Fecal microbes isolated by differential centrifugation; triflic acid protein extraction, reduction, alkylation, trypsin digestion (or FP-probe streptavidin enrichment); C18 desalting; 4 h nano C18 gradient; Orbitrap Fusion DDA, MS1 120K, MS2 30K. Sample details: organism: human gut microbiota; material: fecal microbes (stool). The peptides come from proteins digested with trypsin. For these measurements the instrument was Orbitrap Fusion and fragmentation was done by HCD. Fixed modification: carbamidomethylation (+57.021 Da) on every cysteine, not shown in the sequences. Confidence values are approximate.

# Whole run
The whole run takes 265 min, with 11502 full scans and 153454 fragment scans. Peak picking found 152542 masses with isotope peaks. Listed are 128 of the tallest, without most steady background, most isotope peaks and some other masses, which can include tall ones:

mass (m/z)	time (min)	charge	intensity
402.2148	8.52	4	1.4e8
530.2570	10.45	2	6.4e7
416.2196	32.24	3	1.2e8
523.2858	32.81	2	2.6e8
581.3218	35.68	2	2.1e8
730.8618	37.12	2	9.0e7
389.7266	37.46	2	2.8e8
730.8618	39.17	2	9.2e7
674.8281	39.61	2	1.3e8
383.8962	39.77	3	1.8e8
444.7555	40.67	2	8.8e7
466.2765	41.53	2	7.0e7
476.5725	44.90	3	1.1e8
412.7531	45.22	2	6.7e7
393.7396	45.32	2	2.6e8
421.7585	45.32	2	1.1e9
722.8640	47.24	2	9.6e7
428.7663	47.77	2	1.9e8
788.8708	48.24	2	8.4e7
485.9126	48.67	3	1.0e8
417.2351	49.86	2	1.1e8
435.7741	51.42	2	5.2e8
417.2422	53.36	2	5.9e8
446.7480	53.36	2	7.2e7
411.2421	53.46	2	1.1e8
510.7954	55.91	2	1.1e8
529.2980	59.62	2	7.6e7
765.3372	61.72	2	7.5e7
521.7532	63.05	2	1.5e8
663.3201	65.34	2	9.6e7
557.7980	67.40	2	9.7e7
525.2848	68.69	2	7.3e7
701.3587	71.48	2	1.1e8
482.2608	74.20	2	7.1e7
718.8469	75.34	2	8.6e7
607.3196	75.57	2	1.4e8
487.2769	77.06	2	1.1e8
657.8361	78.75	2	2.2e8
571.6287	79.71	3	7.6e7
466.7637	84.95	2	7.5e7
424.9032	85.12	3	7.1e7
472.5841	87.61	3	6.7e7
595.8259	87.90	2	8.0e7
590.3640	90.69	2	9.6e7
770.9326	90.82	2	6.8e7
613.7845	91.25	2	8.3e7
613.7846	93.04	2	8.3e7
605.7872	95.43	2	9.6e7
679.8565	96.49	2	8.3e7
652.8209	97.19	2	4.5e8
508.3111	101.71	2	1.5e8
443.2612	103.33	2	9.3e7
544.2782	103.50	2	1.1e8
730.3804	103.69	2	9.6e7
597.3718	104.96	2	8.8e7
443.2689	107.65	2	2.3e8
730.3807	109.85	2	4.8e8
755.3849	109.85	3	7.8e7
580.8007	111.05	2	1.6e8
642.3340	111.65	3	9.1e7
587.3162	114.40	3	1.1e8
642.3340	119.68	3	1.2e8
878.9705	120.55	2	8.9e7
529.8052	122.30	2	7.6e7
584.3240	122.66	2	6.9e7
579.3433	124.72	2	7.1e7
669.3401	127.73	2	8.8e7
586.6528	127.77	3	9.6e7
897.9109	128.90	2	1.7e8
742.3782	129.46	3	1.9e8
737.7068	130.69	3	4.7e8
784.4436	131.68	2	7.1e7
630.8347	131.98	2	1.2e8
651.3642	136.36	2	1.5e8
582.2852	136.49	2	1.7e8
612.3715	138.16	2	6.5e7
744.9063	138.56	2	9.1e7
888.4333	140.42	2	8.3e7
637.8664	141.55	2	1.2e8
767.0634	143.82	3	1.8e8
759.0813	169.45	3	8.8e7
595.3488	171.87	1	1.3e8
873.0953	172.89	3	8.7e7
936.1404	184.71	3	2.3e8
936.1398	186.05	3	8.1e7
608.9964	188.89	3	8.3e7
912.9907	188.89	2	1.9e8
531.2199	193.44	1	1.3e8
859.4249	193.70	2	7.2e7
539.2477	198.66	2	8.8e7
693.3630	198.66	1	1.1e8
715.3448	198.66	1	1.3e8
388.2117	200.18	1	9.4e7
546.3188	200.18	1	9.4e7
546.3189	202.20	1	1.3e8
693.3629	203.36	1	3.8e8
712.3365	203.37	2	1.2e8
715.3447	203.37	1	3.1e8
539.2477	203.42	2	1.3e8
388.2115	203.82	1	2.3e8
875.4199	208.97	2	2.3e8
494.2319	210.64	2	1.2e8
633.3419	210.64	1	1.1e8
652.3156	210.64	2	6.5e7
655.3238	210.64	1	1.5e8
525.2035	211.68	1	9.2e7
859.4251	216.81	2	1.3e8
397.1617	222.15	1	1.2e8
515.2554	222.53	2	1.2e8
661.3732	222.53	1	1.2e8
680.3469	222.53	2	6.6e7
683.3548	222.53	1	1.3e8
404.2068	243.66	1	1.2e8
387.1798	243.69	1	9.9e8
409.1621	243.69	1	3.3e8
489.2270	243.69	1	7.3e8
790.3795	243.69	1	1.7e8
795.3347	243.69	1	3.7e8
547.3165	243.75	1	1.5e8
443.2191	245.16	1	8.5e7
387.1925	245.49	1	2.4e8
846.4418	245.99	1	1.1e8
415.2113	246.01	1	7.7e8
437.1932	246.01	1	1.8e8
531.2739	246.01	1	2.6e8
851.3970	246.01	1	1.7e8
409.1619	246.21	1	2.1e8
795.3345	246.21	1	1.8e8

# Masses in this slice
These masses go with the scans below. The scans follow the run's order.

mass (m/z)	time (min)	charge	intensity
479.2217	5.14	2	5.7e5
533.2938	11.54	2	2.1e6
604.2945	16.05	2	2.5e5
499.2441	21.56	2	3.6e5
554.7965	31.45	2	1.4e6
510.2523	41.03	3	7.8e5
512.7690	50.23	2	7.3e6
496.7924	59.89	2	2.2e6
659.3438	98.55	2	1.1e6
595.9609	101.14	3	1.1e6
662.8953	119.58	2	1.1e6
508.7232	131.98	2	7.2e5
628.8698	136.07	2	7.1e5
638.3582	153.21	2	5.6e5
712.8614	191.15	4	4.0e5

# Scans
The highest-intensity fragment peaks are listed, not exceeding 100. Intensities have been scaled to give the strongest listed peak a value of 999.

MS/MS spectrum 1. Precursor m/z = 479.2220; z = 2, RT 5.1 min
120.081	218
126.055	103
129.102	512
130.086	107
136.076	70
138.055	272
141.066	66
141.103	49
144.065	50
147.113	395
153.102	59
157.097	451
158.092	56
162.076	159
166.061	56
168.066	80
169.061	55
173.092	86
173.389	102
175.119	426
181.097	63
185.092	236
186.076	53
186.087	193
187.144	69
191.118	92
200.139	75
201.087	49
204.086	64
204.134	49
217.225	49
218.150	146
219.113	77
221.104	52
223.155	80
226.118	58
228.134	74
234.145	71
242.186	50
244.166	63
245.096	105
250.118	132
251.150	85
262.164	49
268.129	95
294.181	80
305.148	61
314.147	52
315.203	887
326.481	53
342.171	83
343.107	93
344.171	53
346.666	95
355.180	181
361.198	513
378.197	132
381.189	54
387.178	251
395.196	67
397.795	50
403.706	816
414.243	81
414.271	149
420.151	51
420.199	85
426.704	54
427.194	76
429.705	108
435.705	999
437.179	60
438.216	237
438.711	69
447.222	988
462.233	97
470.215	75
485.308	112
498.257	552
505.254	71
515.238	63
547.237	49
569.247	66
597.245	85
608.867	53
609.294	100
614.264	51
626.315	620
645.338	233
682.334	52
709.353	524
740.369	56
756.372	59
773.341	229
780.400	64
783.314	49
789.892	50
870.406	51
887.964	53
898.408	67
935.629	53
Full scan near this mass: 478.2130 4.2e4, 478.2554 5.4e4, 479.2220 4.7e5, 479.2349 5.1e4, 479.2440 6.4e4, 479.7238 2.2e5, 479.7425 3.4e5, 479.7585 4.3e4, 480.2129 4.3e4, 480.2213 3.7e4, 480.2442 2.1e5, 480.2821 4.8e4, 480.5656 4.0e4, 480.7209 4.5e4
Ranked matches: {"SPM[+15.9949]QHWR": "99%"}
What each peak is: 157.097 [a2] | 158.092 [y1-17] | 175.119 [y1] | 185.092 [b2] | 268.129 [b3-64] | 305.148 [y4-17^2+] | 344.171 [y2-17] | 355.180 [y5-64^2+] | 361.198 [y2] | 387.178 [y5^2+] | 403.706 [y6-64^2+] | 427.194 [y6-17^2+] | 435.705 [y6^2+] | 447.222 [prec-64^2+] | 470.215 [prec-18^2+] | 498.257 [y3] | 569.247 [a5] | 597.245 [b5] | 609.294 [y4-17] | 626.315 [y4] | 709.353 [y5-64] | 870.406 [y6]

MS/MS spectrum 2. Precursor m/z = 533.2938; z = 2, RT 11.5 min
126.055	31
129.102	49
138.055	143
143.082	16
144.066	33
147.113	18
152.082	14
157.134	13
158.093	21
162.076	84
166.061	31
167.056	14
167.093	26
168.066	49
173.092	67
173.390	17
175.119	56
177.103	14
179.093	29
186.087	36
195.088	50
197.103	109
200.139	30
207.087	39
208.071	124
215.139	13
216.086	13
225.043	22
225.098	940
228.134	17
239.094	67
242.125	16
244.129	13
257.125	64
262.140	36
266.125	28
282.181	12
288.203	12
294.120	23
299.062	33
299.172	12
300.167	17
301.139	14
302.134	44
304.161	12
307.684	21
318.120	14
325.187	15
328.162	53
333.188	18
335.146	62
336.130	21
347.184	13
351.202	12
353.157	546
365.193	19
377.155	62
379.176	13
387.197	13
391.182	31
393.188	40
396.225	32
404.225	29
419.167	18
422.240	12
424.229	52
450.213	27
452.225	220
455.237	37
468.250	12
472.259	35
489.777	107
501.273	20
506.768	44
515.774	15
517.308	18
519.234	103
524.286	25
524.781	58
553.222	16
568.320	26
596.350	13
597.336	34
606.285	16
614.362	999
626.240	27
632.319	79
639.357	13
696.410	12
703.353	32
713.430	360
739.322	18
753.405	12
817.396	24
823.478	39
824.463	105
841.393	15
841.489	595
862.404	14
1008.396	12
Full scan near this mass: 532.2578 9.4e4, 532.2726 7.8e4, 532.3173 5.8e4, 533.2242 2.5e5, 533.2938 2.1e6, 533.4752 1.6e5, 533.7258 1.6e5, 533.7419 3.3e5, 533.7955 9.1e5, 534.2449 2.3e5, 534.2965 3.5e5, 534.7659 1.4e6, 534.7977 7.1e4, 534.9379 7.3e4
Ranked matches: {"SHQVPLASAR": "99%"}
What each peak is: 158.093 [y1-17] | 175.119 [y1] | 197.103 [a2] | 200.139 [internal QV-28] | 207.087 [b2-18] | 225.098 [b2] | 228.134 [internal QV] | 266.125 [internal HQ] | 282.181 [internal PLA] | 299.172 [y6-17^2+] | 307.684 [y6^2+] | 325.187 [internal QVP] | 333.188 [y3] | 335.146 [b3-18] | 336.130 [b3-17] | 353.157 [b3] | 365.193 [internal HQV] | 387.197 [y4-17] | 404.225 [y4] | 424.229 [a4] | 452.225 [b4] | 489.777 [y9^2+] | 517.308 [y5] | 524.286 [prec-18^2+] | 524.781 [prec-17^2+] | 596.350 [y6-18] | 597.336 [y6-17] | 614.362 [y6] | 696.410 [y7-17] | 713.430 [y7] | 823.478 [y8-18] | 824.463 [y8-17] | 841.489 [y8]

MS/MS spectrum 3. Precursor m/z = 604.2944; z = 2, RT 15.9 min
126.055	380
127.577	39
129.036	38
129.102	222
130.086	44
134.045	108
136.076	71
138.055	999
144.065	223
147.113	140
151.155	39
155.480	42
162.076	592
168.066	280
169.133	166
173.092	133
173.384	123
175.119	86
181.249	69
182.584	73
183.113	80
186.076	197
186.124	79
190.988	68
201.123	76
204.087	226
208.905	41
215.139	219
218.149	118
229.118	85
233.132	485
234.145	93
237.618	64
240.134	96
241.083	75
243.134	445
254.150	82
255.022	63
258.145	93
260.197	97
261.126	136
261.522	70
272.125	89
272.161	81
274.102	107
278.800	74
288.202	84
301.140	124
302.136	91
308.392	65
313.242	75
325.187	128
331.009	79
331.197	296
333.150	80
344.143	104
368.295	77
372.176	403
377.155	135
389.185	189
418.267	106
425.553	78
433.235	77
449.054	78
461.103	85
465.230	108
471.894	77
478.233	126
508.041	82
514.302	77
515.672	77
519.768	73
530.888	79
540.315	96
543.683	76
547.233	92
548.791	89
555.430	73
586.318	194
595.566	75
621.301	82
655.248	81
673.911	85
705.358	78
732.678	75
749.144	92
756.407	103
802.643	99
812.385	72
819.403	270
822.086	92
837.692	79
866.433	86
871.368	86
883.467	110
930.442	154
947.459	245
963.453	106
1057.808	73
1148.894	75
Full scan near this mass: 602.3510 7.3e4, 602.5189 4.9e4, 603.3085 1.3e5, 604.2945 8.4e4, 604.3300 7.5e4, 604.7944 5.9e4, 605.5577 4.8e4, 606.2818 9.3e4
Ranked matches: {"M[+15.9949]LQNVQM[+15.9949]PSK": "99%"}
What each peak is: 129.102 [y1-18] | 130.086 [y1-17] | 147.113 [y1] | 233.132 [a2] | 234.145 [y2] | 261.126 [b2] | 325.187 [b3-64] | 331.197 [y3] | 389.185 [b3] | 465.230 [y8-18^2+] | 478.233 [y4] | 705.358 [y6] | 819.403 [y7] | 883.467 [y8-64] | 930.442 [y8-17] | 947.459 [y8]

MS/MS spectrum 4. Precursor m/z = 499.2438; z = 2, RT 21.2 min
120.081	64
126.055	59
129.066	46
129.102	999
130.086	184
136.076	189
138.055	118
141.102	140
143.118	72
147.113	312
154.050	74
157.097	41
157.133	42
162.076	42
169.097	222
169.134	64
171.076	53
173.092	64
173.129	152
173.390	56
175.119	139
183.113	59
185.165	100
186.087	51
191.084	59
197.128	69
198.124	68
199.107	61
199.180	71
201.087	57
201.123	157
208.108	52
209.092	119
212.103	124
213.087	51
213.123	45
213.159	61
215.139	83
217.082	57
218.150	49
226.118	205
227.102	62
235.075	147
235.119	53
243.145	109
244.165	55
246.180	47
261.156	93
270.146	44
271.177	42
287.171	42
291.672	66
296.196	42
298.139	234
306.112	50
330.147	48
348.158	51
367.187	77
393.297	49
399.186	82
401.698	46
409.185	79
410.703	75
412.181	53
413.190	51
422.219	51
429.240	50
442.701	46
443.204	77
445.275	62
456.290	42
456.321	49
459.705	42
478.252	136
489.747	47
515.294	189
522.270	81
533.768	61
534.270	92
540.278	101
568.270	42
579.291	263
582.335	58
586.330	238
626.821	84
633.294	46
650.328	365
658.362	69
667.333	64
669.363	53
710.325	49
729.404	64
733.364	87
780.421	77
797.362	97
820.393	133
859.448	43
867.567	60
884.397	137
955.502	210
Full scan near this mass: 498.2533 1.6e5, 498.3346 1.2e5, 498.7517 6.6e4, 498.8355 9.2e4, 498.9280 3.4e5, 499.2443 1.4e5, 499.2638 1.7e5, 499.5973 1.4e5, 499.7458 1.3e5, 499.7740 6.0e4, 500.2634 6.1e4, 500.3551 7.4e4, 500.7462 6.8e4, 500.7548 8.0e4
Ranked matches: {"ISM[+15.9949]AGLSM[+15.9949]R": "99%"}
What each peak is: 173.129 [a2] | 175.119 [y1] | 183.113 [b2-18] | 201.123 [b2] | 330.147 [b3-18] | 348.158 [b3] | 367.187 [y7-64^2+] | 399.186 [y7^2+] | 409.185 [y3] | 410.703 [y8-64^2+] | 442.701 [y8^2+] | 515.294 [y5-64] | 522.270 [y4] | 579.291 [y5] | 586.330 [y6-64] | 650.328 [y6] | 733.364 [y7-64] | 797.362 [y7] | 820.393 [y8-64] | 884.397 [y8]

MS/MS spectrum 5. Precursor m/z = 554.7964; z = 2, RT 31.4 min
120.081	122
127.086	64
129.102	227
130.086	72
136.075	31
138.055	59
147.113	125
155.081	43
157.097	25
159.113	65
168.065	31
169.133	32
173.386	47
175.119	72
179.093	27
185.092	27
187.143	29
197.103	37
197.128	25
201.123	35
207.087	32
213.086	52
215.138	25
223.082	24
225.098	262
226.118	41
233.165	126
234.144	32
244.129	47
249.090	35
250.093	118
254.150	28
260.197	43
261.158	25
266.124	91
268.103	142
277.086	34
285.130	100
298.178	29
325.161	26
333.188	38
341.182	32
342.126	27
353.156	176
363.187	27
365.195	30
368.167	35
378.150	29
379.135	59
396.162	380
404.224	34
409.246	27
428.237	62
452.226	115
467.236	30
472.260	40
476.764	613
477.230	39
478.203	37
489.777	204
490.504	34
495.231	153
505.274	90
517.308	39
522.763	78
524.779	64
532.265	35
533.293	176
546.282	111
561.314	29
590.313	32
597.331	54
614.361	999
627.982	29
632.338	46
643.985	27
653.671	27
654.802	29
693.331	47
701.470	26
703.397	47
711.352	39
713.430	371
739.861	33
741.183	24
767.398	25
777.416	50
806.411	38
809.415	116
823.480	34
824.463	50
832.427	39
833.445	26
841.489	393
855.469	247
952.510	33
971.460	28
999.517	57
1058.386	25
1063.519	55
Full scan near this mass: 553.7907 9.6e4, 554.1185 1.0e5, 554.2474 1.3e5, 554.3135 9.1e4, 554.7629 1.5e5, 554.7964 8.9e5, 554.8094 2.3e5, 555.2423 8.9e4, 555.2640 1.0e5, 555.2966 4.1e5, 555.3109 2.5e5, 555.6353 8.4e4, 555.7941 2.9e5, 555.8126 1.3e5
Relative to scan 2, this peptide measures about 43.01 Da heavier. Recurring here: scan 2's y1, y3, y4, y5, y6, y7, y8 and y9^2+. Moved by the same mass: that scan's b2 to 268.103, b3 to 396.162, b4 to 495.231.
Ranked matches: {"[+43.0058]-SHQVPLASAR": "85%"}
What each peak is: 169.133 [internal VP-28] | 175.119 [y1] | 197.128 [internal VP] | 250.093 [b2-18] | 266.124 [internal HQ] | 268.103 [b2] | 333.188 [y3] | 365.195 [internal HQV] | 368.167 [a3] | 378.150 [b3-18] | 379.135 [b3-17] | 396.162 [b3] | 404.224 [y4] | 467.236 [a4] | 478.203 [b4-17] | 489.777 [y9^2+] | 495.231 [b4] | 517.308 [y5] | 546.282 [prec-17^2+] | 597.331 [y6-17] | 614.361 [y6] | 713.430 [y7] | 823.480 [y8-18] | 824.463 [y8-17] | 841.489 [y8]

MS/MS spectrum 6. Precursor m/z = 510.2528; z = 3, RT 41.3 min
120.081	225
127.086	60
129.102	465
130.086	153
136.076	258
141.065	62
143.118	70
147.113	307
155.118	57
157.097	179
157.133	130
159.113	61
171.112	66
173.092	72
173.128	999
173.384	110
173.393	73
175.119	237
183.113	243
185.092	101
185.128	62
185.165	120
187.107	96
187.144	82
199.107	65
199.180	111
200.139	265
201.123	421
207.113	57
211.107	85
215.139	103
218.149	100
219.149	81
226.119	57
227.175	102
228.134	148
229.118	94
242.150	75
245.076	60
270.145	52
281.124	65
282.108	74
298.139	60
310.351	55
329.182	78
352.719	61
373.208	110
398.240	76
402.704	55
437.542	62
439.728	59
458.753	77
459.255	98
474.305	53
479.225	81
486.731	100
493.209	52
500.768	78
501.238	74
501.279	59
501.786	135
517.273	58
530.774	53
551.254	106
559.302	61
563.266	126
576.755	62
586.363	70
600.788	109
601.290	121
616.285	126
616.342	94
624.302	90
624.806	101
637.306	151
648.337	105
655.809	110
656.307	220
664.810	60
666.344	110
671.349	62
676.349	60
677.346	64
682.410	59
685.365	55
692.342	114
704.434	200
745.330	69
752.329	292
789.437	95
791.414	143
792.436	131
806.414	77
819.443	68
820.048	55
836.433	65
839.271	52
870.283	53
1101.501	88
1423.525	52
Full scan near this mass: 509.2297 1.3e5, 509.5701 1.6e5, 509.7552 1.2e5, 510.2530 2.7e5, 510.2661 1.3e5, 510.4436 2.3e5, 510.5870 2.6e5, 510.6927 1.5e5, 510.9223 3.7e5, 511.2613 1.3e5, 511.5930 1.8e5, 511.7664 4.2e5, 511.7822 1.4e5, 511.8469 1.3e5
Ranked matches: {"SLQVENLEHNM[+15.9949]AK": "99%"}
What each peak is: 129.102 [y1-18] | 130.086 [y1-17] | 147.113 [y1] | 173.128 [a2] | 183.113 [b2-18] | 200.139 [y2-18] | 201.123 [b2] | 218.149 [y2] | 329.182 [b3] | 479.225 [y4] | 486.731 [y8^2+] | 551.254 [y9^2+] | 600.788 [y10^2+] | 601.290 [y10^2+ iso1] | 616.285 [y5] | 655.809 [y11-18^2+] | 656.307 [b11^2+] | 664.810 [y11^2+] | 745.330 [y6] | 1101.501 [y9]

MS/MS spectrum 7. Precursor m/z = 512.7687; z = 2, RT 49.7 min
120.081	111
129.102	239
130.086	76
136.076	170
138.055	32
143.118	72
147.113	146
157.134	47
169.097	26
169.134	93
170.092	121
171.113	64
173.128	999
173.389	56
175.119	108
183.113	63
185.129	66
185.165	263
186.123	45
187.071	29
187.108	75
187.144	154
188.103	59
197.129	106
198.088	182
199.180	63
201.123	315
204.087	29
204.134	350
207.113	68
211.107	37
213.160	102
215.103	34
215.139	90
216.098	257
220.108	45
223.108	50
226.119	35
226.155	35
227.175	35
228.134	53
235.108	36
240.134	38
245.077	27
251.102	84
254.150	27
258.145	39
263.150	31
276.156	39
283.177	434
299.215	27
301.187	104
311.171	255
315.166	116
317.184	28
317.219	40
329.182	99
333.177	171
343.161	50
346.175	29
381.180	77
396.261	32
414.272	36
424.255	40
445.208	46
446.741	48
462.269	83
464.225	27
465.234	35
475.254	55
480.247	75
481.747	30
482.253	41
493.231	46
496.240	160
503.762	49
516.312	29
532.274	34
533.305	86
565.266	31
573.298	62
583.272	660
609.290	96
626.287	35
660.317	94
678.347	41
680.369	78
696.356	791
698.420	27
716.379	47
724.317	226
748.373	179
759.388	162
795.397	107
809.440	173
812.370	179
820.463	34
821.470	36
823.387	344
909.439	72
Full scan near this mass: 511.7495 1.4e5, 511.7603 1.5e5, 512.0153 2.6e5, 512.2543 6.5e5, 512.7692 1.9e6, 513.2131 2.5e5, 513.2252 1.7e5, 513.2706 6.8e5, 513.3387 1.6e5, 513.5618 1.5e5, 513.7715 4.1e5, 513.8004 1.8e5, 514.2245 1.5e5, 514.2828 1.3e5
Ranked matches: {"GGTLISYEGK": "99%"}
What each peak is: 129.102 [y1-18] | 130.086 [y1-17] | 136.076 [Imm-Y] | 147.113 [y1] | 186.123 [y2-18] | 187.108 [y2-17] | 188.103 [a3] | 198.088 [b3-18] | 204.134 [y2] | 216.098 [b3] | 301.187 [a4] | 311.171 [b4-18] | 315.166 [y3-18] | 329.182 [b4] | 333.177 [y3] | 424.255 [b5-18] | 446.741 [y8-18^2+] | 475.254 [y9-18^2+] | 493.231 [internal ISYE] | 496.240 [y4] | 503.762 [prec-18^2+] | 565.266 [y5-18] | 583.272 [y5] | 678.347 [y6-18] | 696.356 [y6] | 809.440 [y7]

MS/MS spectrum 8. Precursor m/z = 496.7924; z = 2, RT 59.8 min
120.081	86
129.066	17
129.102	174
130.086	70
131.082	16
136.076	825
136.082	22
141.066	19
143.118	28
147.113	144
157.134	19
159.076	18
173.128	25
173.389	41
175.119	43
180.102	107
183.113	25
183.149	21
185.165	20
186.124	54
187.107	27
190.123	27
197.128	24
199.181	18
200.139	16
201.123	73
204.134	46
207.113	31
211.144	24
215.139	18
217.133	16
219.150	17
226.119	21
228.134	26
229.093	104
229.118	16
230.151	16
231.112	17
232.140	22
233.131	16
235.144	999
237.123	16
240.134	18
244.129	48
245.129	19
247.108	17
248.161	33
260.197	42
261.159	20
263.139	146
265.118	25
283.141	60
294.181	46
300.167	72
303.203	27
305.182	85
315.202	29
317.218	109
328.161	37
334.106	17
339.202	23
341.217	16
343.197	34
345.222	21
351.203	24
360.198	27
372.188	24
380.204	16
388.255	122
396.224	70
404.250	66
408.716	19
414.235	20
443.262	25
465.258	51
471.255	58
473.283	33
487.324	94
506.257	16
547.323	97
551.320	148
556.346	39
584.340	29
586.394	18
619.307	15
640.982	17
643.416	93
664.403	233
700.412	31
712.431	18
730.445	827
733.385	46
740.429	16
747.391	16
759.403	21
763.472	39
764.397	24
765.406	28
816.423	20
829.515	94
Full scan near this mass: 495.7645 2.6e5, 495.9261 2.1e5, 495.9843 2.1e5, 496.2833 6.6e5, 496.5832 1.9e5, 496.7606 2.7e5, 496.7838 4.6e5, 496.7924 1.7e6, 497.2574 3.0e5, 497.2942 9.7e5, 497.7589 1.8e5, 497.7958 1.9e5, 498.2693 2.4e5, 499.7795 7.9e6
Ranked matches: {"KVDYNLLK": "40%"}
What each peak is: 129.102 [y1-18] | 130.086 [y1-17] | 136.076 [Imm-Y] | 147.113 [y1] | 211.144 [b2-17] | 260.197 [y2] | 315.202 [a3] | 343.197 [b3] | 487.324 [y4] | 506.257 [b4] | 733.385 [b6] | 765.406 [y6]

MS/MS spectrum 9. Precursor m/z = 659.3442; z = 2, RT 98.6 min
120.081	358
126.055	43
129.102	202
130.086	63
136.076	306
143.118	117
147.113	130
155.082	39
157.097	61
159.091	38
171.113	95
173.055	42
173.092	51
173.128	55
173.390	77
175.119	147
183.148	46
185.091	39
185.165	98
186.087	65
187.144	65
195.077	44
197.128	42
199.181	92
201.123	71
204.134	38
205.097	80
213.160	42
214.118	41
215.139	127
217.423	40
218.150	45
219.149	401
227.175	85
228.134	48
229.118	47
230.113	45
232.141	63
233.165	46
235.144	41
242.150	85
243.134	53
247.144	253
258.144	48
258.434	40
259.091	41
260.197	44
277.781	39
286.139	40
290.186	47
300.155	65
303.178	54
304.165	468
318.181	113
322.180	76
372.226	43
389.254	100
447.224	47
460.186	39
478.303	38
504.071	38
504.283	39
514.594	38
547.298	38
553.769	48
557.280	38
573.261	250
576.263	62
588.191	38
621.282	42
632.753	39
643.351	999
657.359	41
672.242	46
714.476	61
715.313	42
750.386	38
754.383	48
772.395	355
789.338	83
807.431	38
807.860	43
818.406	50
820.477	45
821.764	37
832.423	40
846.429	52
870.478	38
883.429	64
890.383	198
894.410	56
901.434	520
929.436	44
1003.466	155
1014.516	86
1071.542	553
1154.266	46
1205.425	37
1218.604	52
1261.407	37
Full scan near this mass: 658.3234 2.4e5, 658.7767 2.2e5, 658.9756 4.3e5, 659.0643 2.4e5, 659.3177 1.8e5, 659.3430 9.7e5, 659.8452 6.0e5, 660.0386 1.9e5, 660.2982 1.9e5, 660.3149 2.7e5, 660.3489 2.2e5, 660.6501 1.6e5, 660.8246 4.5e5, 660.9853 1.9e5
Ranked matches: {"VFGLEEPGNVTR": "99%"}
What each peak is: 120.081 [Imm-F] | 143.118 [internal GL-28] | 155.082 [internal PG] | 171.113 [internal GL] | 173.128 [internal VT-28] | 175.119 [y1] | 201.123 [internal VT] | 205.097 [internal FG] | 214.118 [internal NV] | 215.139 [internal LE-28] | 219.149 [a2] | 243.134 [internal LE] | 247.144 [b2] | 259.091 [internal EE] | 300.155 [internal GLE] | 304.165 [b3] | 318.181 [internal FGL] | 322.180 [y6^2+] | 447.224 [internal FGLE] | 643.351 [y6] | 754.383 [b7-18] | 772.395 [b7] | 883.429 [y8-18] | 901.434 [y8] | 1014.516 [y9] | 1071.542 [y10] | 1218.604 [y11]

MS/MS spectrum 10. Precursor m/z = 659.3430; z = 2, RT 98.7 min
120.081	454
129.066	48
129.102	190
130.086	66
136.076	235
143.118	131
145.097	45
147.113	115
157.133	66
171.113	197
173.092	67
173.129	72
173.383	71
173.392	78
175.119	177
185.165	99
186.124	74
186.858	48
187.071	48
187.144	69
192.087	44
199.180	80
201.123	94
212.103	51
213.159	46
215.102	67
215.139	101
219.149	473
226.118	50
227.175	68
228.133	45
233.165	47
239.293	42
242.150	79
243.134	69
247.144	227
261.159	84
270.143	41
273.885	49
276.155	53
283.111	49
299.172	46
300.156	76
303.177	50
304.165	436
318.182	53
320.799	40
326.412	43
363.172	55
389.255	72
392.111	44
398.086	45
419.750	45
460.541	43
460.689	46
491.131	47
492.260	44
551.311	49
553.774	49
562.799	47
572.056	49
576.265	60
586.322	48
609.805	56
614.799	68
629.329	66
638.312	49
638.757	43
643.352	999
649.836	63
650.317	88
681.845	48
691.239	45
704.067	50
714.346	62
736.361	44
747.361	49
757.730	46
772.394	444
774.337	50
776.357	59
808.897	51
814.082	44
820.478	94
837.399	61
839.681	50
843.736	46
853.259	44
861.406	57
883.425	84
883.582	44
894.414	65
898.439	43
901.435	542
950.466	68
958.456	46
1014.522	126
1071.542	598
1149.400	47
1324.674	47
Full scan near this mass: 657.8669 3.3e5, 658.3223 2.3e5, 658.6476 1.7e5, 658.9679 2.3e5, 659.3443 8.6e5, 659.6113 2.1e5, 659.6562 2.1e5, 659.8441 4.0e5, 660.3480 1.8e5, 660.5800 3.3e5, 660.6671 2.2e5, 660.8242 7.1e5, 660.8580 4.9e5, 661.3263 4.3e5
The same precursor as scan 9 and at about the same time. Shared peaks include scan 9's b2, b3, b7, y1, y6, y8, y9 and y10.
Ranked matches: {"VFGLEEPGNVTR": "99%"}
What each peak is: 120.081 [Imm-F] | 143.118 [internal GL-28] | 171.113 [internal GL] | 173.129 [internal VT-28] | 175.119 [y1] | 201.123 [internal VT] | 215.139 [internal LE-28] | 219.149 [a2] | 243.134 [internal LE] | 247.144 [b2] | 300.156 [internal GLE] | 304.165 [b3] | 318.182 [internal FGL] | 609.805 [y11^2+] | 643.352 [y6] | 772.394 [b7] | 883.425 [y8-18] | 901.435 [y8] | 1014.522 [y9] | 1071.542 [y10]

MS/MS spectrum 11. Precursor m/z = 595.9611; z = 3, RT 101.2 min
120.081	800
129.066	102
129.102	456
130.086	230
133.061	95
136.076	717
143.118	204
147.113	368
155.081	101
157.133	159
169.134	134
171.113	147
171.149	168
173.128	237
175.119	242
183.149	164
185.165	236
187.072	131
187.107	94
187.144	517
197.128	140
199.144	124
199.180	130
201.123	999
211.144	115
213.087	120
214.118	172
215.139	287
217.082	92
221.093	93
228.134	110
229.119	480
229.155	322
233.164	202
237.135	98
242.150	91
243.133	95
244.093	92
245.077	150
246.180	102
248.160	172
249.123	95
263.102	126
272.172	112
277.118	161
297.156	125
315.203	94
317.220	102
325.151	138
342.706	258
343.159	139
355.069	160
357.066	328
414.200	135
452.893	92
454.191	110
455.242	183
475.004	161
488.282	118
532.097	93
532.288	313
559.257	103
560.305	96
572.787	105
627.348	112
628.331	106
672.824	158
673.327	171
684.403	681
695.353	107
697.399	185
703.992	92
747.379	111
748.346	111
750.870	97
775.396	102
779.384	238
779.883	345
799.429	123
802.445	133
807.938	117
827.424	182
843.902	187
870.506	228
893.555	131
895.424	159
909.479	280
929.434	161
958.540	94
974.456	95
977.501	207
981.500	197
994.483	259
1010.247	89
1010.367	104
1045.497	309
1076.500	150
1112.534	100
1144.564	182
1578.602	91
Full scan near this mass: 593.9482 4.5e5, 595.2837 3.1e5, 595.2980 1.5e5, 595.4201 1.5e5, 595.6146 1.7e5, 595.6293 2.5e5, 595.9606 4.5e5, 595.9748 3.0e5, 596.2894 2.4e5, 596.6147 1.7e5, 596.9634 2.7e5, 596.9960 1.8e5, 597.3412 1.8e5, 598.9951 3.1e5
Ranked matches: {"VEGGVEAVAM[+15.9949]EAHEITK": "99%"}
What each peak is: 129.102 [y1-18] | 130.086 [y1-17] | 147.113 [y1] | 201.123 [a2] | 214.118 [internal GGV] | 229.119 [b2] | 237.135 [y4-17^2+] | 242.150 [internal AVA] | 244.093 [internal EGG] | 248.160 [y2] | 325.151 [b4-18] | 343.159 [b4] | 572.787 [y10^2+] | 627.348 [y5] | 672.824 [y12^2+] | 673.327 [y12^2+ iso1] | 747.379 [y15-64^2+] | 750.870 [y14^2+] | 779.384 [y15^2+] | 779.883 [y15^2+ iso1] | 827.424 [y7] | 843.902 [y16^2+] | 974.456 [y8] | 981.500 [y9-64] | 1045.497 [y9] | 1144.564 [y10]

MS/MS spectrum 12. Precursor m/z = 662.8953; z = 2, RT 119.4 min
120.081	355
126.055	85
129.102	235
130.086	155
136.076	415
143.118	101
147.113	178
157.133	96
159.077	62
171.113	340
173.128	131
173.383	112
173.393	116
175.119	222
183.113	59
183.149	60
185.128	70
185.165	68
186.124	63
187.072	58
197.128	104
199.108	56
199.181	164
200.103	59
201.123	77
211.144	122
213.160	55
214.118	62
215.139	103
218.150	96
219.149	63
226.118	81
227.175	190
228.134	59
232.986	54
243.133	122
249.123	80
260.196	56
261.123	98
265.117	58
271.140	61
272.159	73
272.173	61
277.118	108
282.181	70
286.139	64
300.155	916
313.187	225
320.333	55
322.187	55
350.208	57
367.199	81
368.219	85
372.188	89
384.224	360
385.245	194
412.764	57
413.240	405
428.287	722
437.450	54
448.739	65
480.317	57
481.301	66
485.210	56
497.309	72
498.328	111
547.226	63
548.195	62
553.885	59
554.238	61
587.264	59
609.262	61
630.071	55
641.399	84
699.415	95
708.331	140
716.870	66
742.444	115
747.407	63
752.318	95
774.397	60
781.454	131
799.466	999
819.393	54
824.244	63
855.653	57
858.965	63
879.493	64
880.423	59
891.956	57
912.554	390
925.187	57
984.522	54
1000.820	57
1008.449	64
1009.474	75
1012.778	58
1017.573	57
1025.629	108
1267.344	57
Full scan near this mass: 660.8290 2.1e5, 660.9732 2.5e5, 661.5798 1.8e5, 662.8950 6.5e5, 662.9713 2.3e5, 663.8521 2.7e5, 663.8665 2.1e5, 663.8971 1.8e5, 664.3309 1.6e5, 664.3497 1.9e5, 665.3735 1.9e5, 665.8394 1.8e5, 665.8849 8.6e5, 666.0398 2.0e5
Ranked matches: {"LGELLGTNVPLAK": "99%"}
What each peak is: 129.102 [y1-18] | 130.086 [y1-17] | 143.118 [a2] | 147.113 [y1] | 171.113 [b2] | 201.123 [y2-17] | 218.150 [y2] | 272.159 [a3] | 282.181 [internal PLA] | 300.155 [b3] | 372.188 [internal GTNV] | 385.245 [a4] | 413.240 [b4] | 428.287 [y4] | 641.399 [y6] | 742.444 [y7] | 781.454 [y8-18] | 799.466 [y8] | 879.493 [b9-18] | 912.554 [y9] | 1025.629 [y10]

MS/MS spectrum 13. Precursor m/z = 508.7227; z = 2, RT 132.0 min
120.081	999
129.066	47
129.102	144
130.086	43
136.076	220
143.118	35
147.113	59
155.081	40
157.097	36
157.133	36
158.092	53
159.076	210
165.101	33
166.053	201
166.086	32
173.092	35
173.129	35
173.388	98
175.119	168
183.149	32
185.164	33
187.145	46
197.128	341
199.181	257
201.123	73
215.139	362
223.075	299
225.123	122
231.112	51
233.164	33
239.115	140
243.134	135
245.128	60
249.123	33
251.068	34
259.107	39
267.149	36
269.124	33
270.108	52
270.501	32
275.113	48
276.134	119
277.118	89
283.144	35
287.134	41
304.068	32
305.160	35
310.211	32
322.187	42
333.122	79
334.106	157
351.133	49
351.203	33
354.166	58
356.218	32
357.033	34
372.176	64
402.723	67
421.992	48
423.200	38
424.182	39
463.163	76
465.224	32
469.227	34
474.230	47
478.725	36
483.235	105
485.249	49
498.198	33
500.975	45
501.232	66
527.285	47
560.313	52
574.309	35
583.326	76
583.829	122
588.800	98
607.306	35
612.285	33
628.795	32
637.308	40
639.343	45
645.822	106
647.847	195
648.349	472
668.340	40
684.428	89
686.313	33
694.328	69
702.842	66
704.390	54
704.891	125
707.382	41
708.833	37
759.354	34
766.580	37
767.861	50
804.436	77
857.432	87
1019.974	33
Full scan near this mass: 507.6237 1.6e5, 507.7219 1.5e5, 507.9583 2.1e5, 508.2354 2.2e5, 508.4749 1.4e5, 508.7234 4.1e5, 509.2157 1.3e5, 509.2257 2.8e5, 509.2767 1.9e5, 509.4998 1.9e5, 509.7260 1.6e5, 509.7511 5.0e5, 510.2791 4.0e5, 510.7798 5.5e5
Ranked matches: {"EIEFFQGM[+15.9949]": "90%"}
What each peak is: 120.081 [Imm-F] | 159.076 [y2-64] | 166.053 [y1] | 215.139 [a2] | 223.075 [y2] | 225.123 [b2-18] | 243.134 [b2] | 287.134 [y3-64] | 333.122 [y3-18] | 334.106 [y3-17] | 351.133 [y3] | 354.166 [b3-18] | 372.176 [b3] | 423.200 [internal FFQ] | 498.198 [y4] | 501.232 [b4-18]

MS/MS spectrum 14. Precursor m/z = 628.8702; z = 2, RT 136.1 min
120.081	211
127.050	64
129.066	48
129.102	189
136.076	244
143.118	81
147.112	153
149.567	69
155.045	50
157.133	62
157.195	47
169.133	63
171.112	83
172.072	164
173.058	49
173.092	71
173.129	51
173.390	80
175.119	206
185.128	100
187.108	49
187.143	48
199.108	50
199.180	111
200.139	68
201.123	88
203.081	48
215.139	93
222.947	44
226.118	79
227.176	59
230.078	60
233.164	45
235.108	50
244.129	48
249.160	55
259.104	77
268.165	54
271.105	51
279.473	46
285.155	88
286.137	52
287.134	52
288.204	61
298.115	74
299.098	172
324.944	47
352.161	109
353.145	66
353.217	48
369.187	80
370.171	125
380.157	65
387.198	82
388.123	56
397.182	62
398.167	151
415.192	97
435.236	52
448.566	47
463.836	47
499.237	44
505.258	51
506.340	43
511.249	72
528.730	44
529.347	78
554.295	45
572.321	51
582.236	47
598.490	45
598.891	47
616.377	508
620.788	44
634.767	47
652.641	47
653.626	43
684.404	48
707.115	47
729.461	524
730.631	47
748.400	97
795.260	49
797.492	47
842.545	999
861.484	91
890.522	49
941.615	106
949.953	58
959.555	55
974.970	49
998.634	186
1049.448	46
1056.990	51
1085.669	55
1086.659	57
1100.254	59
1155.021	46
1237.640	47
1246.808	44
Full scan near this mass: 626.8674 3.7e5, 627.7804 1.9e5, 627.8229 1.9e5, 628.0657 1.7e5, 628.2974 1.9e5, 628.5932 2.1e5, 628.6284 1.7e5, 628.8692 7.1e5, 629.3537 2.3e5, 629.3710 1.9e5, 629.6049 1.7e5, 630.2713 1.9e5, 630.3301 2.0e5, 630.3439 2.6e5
Ranked matches: {"GNSGVILSQILR": "50%", "GNSGVILSQIIR": "50%"}
What each peak is (first sequence): 155.045 [b2-17] | 172.072 [b2] | 173.129 [internal LS-28] | 175.119 [y1] | 199.180 [internal IL-28] | 201.123 [internal LS] | 226.118 [internal SGV-18] | 227.176 [internal IL] | 244.129 [internal SGV] | 259.104 [b3] | 288.204 [y2] | 298.115 [b4-18] | 299.098 [b4-17] | 387.198 [a5] | 397.182 [b5-18] | 398.167 [b5-17] | 415.192 [b5] | 511.249 [b6-17] | 529.347 [y4] | 616.377 [y5] | 729.461 [y6] | 842.545 [y7] | 941.615 [y8] | 998.634 [y9] | 1085.669 [y10]

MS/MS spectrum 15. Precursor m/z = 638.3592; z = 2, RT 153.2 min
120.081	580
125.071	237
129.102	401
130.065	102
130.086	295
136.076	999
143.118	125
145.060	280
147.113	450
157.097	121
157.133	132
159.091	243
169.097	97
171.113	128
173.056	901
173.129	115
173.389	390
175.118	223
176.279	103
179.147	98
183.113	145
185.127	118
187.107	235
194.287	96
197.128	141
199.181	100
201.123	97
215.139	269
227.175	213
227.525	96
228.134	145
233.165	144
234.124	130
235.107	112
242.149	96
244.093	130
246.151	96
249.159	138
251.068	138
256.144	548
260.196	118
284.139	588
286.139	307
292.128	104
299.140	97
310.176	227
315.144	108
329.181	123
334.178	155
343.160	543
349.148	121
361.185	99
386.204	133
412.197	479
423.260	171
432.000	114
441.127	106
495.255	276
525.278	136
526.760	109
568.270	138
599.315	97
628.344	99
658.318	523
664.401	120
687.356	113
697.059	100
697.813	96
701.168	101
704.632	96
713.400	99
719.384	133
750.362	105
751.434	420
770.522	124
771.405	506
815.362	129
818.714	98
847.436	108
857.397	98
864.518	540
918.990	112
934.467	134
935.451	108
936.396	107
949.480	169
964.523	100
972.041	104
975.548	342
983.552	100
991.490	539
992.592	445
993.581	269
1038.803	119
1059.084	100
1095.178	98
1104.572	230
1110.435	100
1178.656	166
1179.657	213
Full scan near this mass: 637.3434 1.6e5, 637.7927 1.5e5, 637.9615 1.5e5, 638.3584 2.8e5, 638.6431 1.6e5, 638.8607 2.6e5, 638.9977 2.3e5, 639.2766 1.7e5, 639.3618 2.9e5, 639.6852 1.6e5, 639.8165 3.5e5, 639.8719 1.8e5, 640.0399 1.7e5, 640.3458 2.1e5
Ranked matches: {"PWQISLQYLK": "99%"}
What each peak is: 129.102 [y1-18] | 130.086 [y1-17] | 136.076 [Imm-Y] | 147.113 [y1] | 159.091 [Imm-W] | 256.144 [a2] | 260.196 [y2] | 284.139 [b2] | 329.181 [internal QIS] | 412.197 [b3] | 423.260 [y3] | 525.278 [b4] | 664.401 [y5] | 751.434 [y6] | 864.518 [y7] | 975.548 [y8-17] | 1178.656 [y9] | 1179.657 [y9 iso1]

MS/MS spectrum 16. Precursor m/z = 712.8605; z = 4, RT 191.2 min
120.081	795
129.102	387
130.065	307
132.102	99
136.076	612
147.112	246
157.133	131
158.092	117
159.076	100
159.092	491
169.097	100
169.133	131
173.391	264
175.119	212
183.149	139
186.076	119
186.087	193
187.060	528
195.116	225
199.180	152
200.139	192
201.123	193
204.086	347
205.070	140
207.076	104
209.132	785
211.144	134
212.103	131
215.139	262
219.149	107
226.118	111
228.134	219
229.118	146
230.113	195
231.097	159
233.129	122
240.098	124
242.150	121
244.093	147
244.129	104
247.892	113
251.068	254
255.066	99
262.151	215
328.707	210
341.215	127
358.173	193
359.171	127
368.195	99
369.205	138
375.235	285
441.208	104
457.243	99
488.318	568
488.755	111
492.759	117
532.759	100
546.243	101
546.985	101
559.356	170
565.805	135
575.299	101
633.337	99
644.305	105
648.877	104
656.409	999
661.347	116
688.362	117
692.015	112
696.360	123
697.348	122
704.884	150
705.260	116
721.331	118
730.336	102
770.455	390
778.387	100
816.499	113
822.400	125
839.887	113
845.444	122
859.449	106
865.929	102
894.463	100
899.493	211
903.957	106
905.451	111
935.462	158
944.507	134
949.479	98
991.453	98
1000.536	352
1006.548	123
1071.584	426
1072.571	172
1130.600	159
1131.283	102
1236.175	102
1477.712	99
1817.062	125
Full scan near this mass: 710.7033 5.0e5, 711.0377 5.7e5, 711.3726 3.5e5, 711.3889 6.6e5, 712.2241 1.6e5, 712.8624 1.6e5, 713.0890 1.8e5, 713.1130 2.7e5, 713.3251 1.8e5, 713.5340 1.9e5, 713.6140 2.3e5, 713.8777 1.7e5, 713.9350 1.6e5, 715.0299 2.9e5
Ranked matches: {"YNKWETIEAWTQQVATENPALISR": "99%"}
What each peak is: 136.076 [Imm-Y] | 158.092 [y1-17] | 159.092 [Imm-W] | 175.119 [y1] | 262.151 [y2] | 328.707 [y6^2+] | 358.173 [internal TQQ] | 359.171 [internal AWT] | 375.235 [y3] | 457.243 [internal TQQV] | 488.318 [y4] | 532.759 [b8^2+] | 559.356 [y5] | 656.409 [y6] | 704.884 [y13-18^2+] | 721.331 [b5] | 770.455 [y7] | 899.493 [y8] | 935.462 [b7] | 1000.536 [y9] | 1071.584 [y10]

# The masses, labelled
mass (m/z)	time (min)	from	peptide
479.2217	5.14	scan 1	SPM[+15.9949]QHWR
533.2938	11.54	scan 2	SHQVPLASAR
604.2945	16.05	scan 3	M[+15.9949]LQNVQM[+15.9949]PSK
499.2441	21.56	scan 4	ISM[+15.9949]AGLSM[+15.9949]R
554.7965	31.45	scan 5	[+43.0058]-SHQVPLASAR
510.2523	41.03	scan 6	SLQVENLEHNM[+15.9949]AK
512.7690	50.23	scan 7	GGTLISYEGK
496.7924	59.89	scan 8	KVDYNLLK (only a guess)
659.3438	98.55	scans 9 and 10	VFGLEEPGNVTR
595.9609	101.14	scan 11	VEGGVEAVAM[+15.9949]EAHEITK
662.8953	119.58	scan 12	LGELLGTNVPLAK
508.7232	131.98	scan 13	EIEFFQGM[+15.9949]
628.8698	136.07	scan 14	GNSGVILSQILR (I or L uncertain)
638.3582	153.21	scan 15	PWQISLQYLK
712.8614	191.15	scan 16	YNKWETIEAWTQQVATENPALISR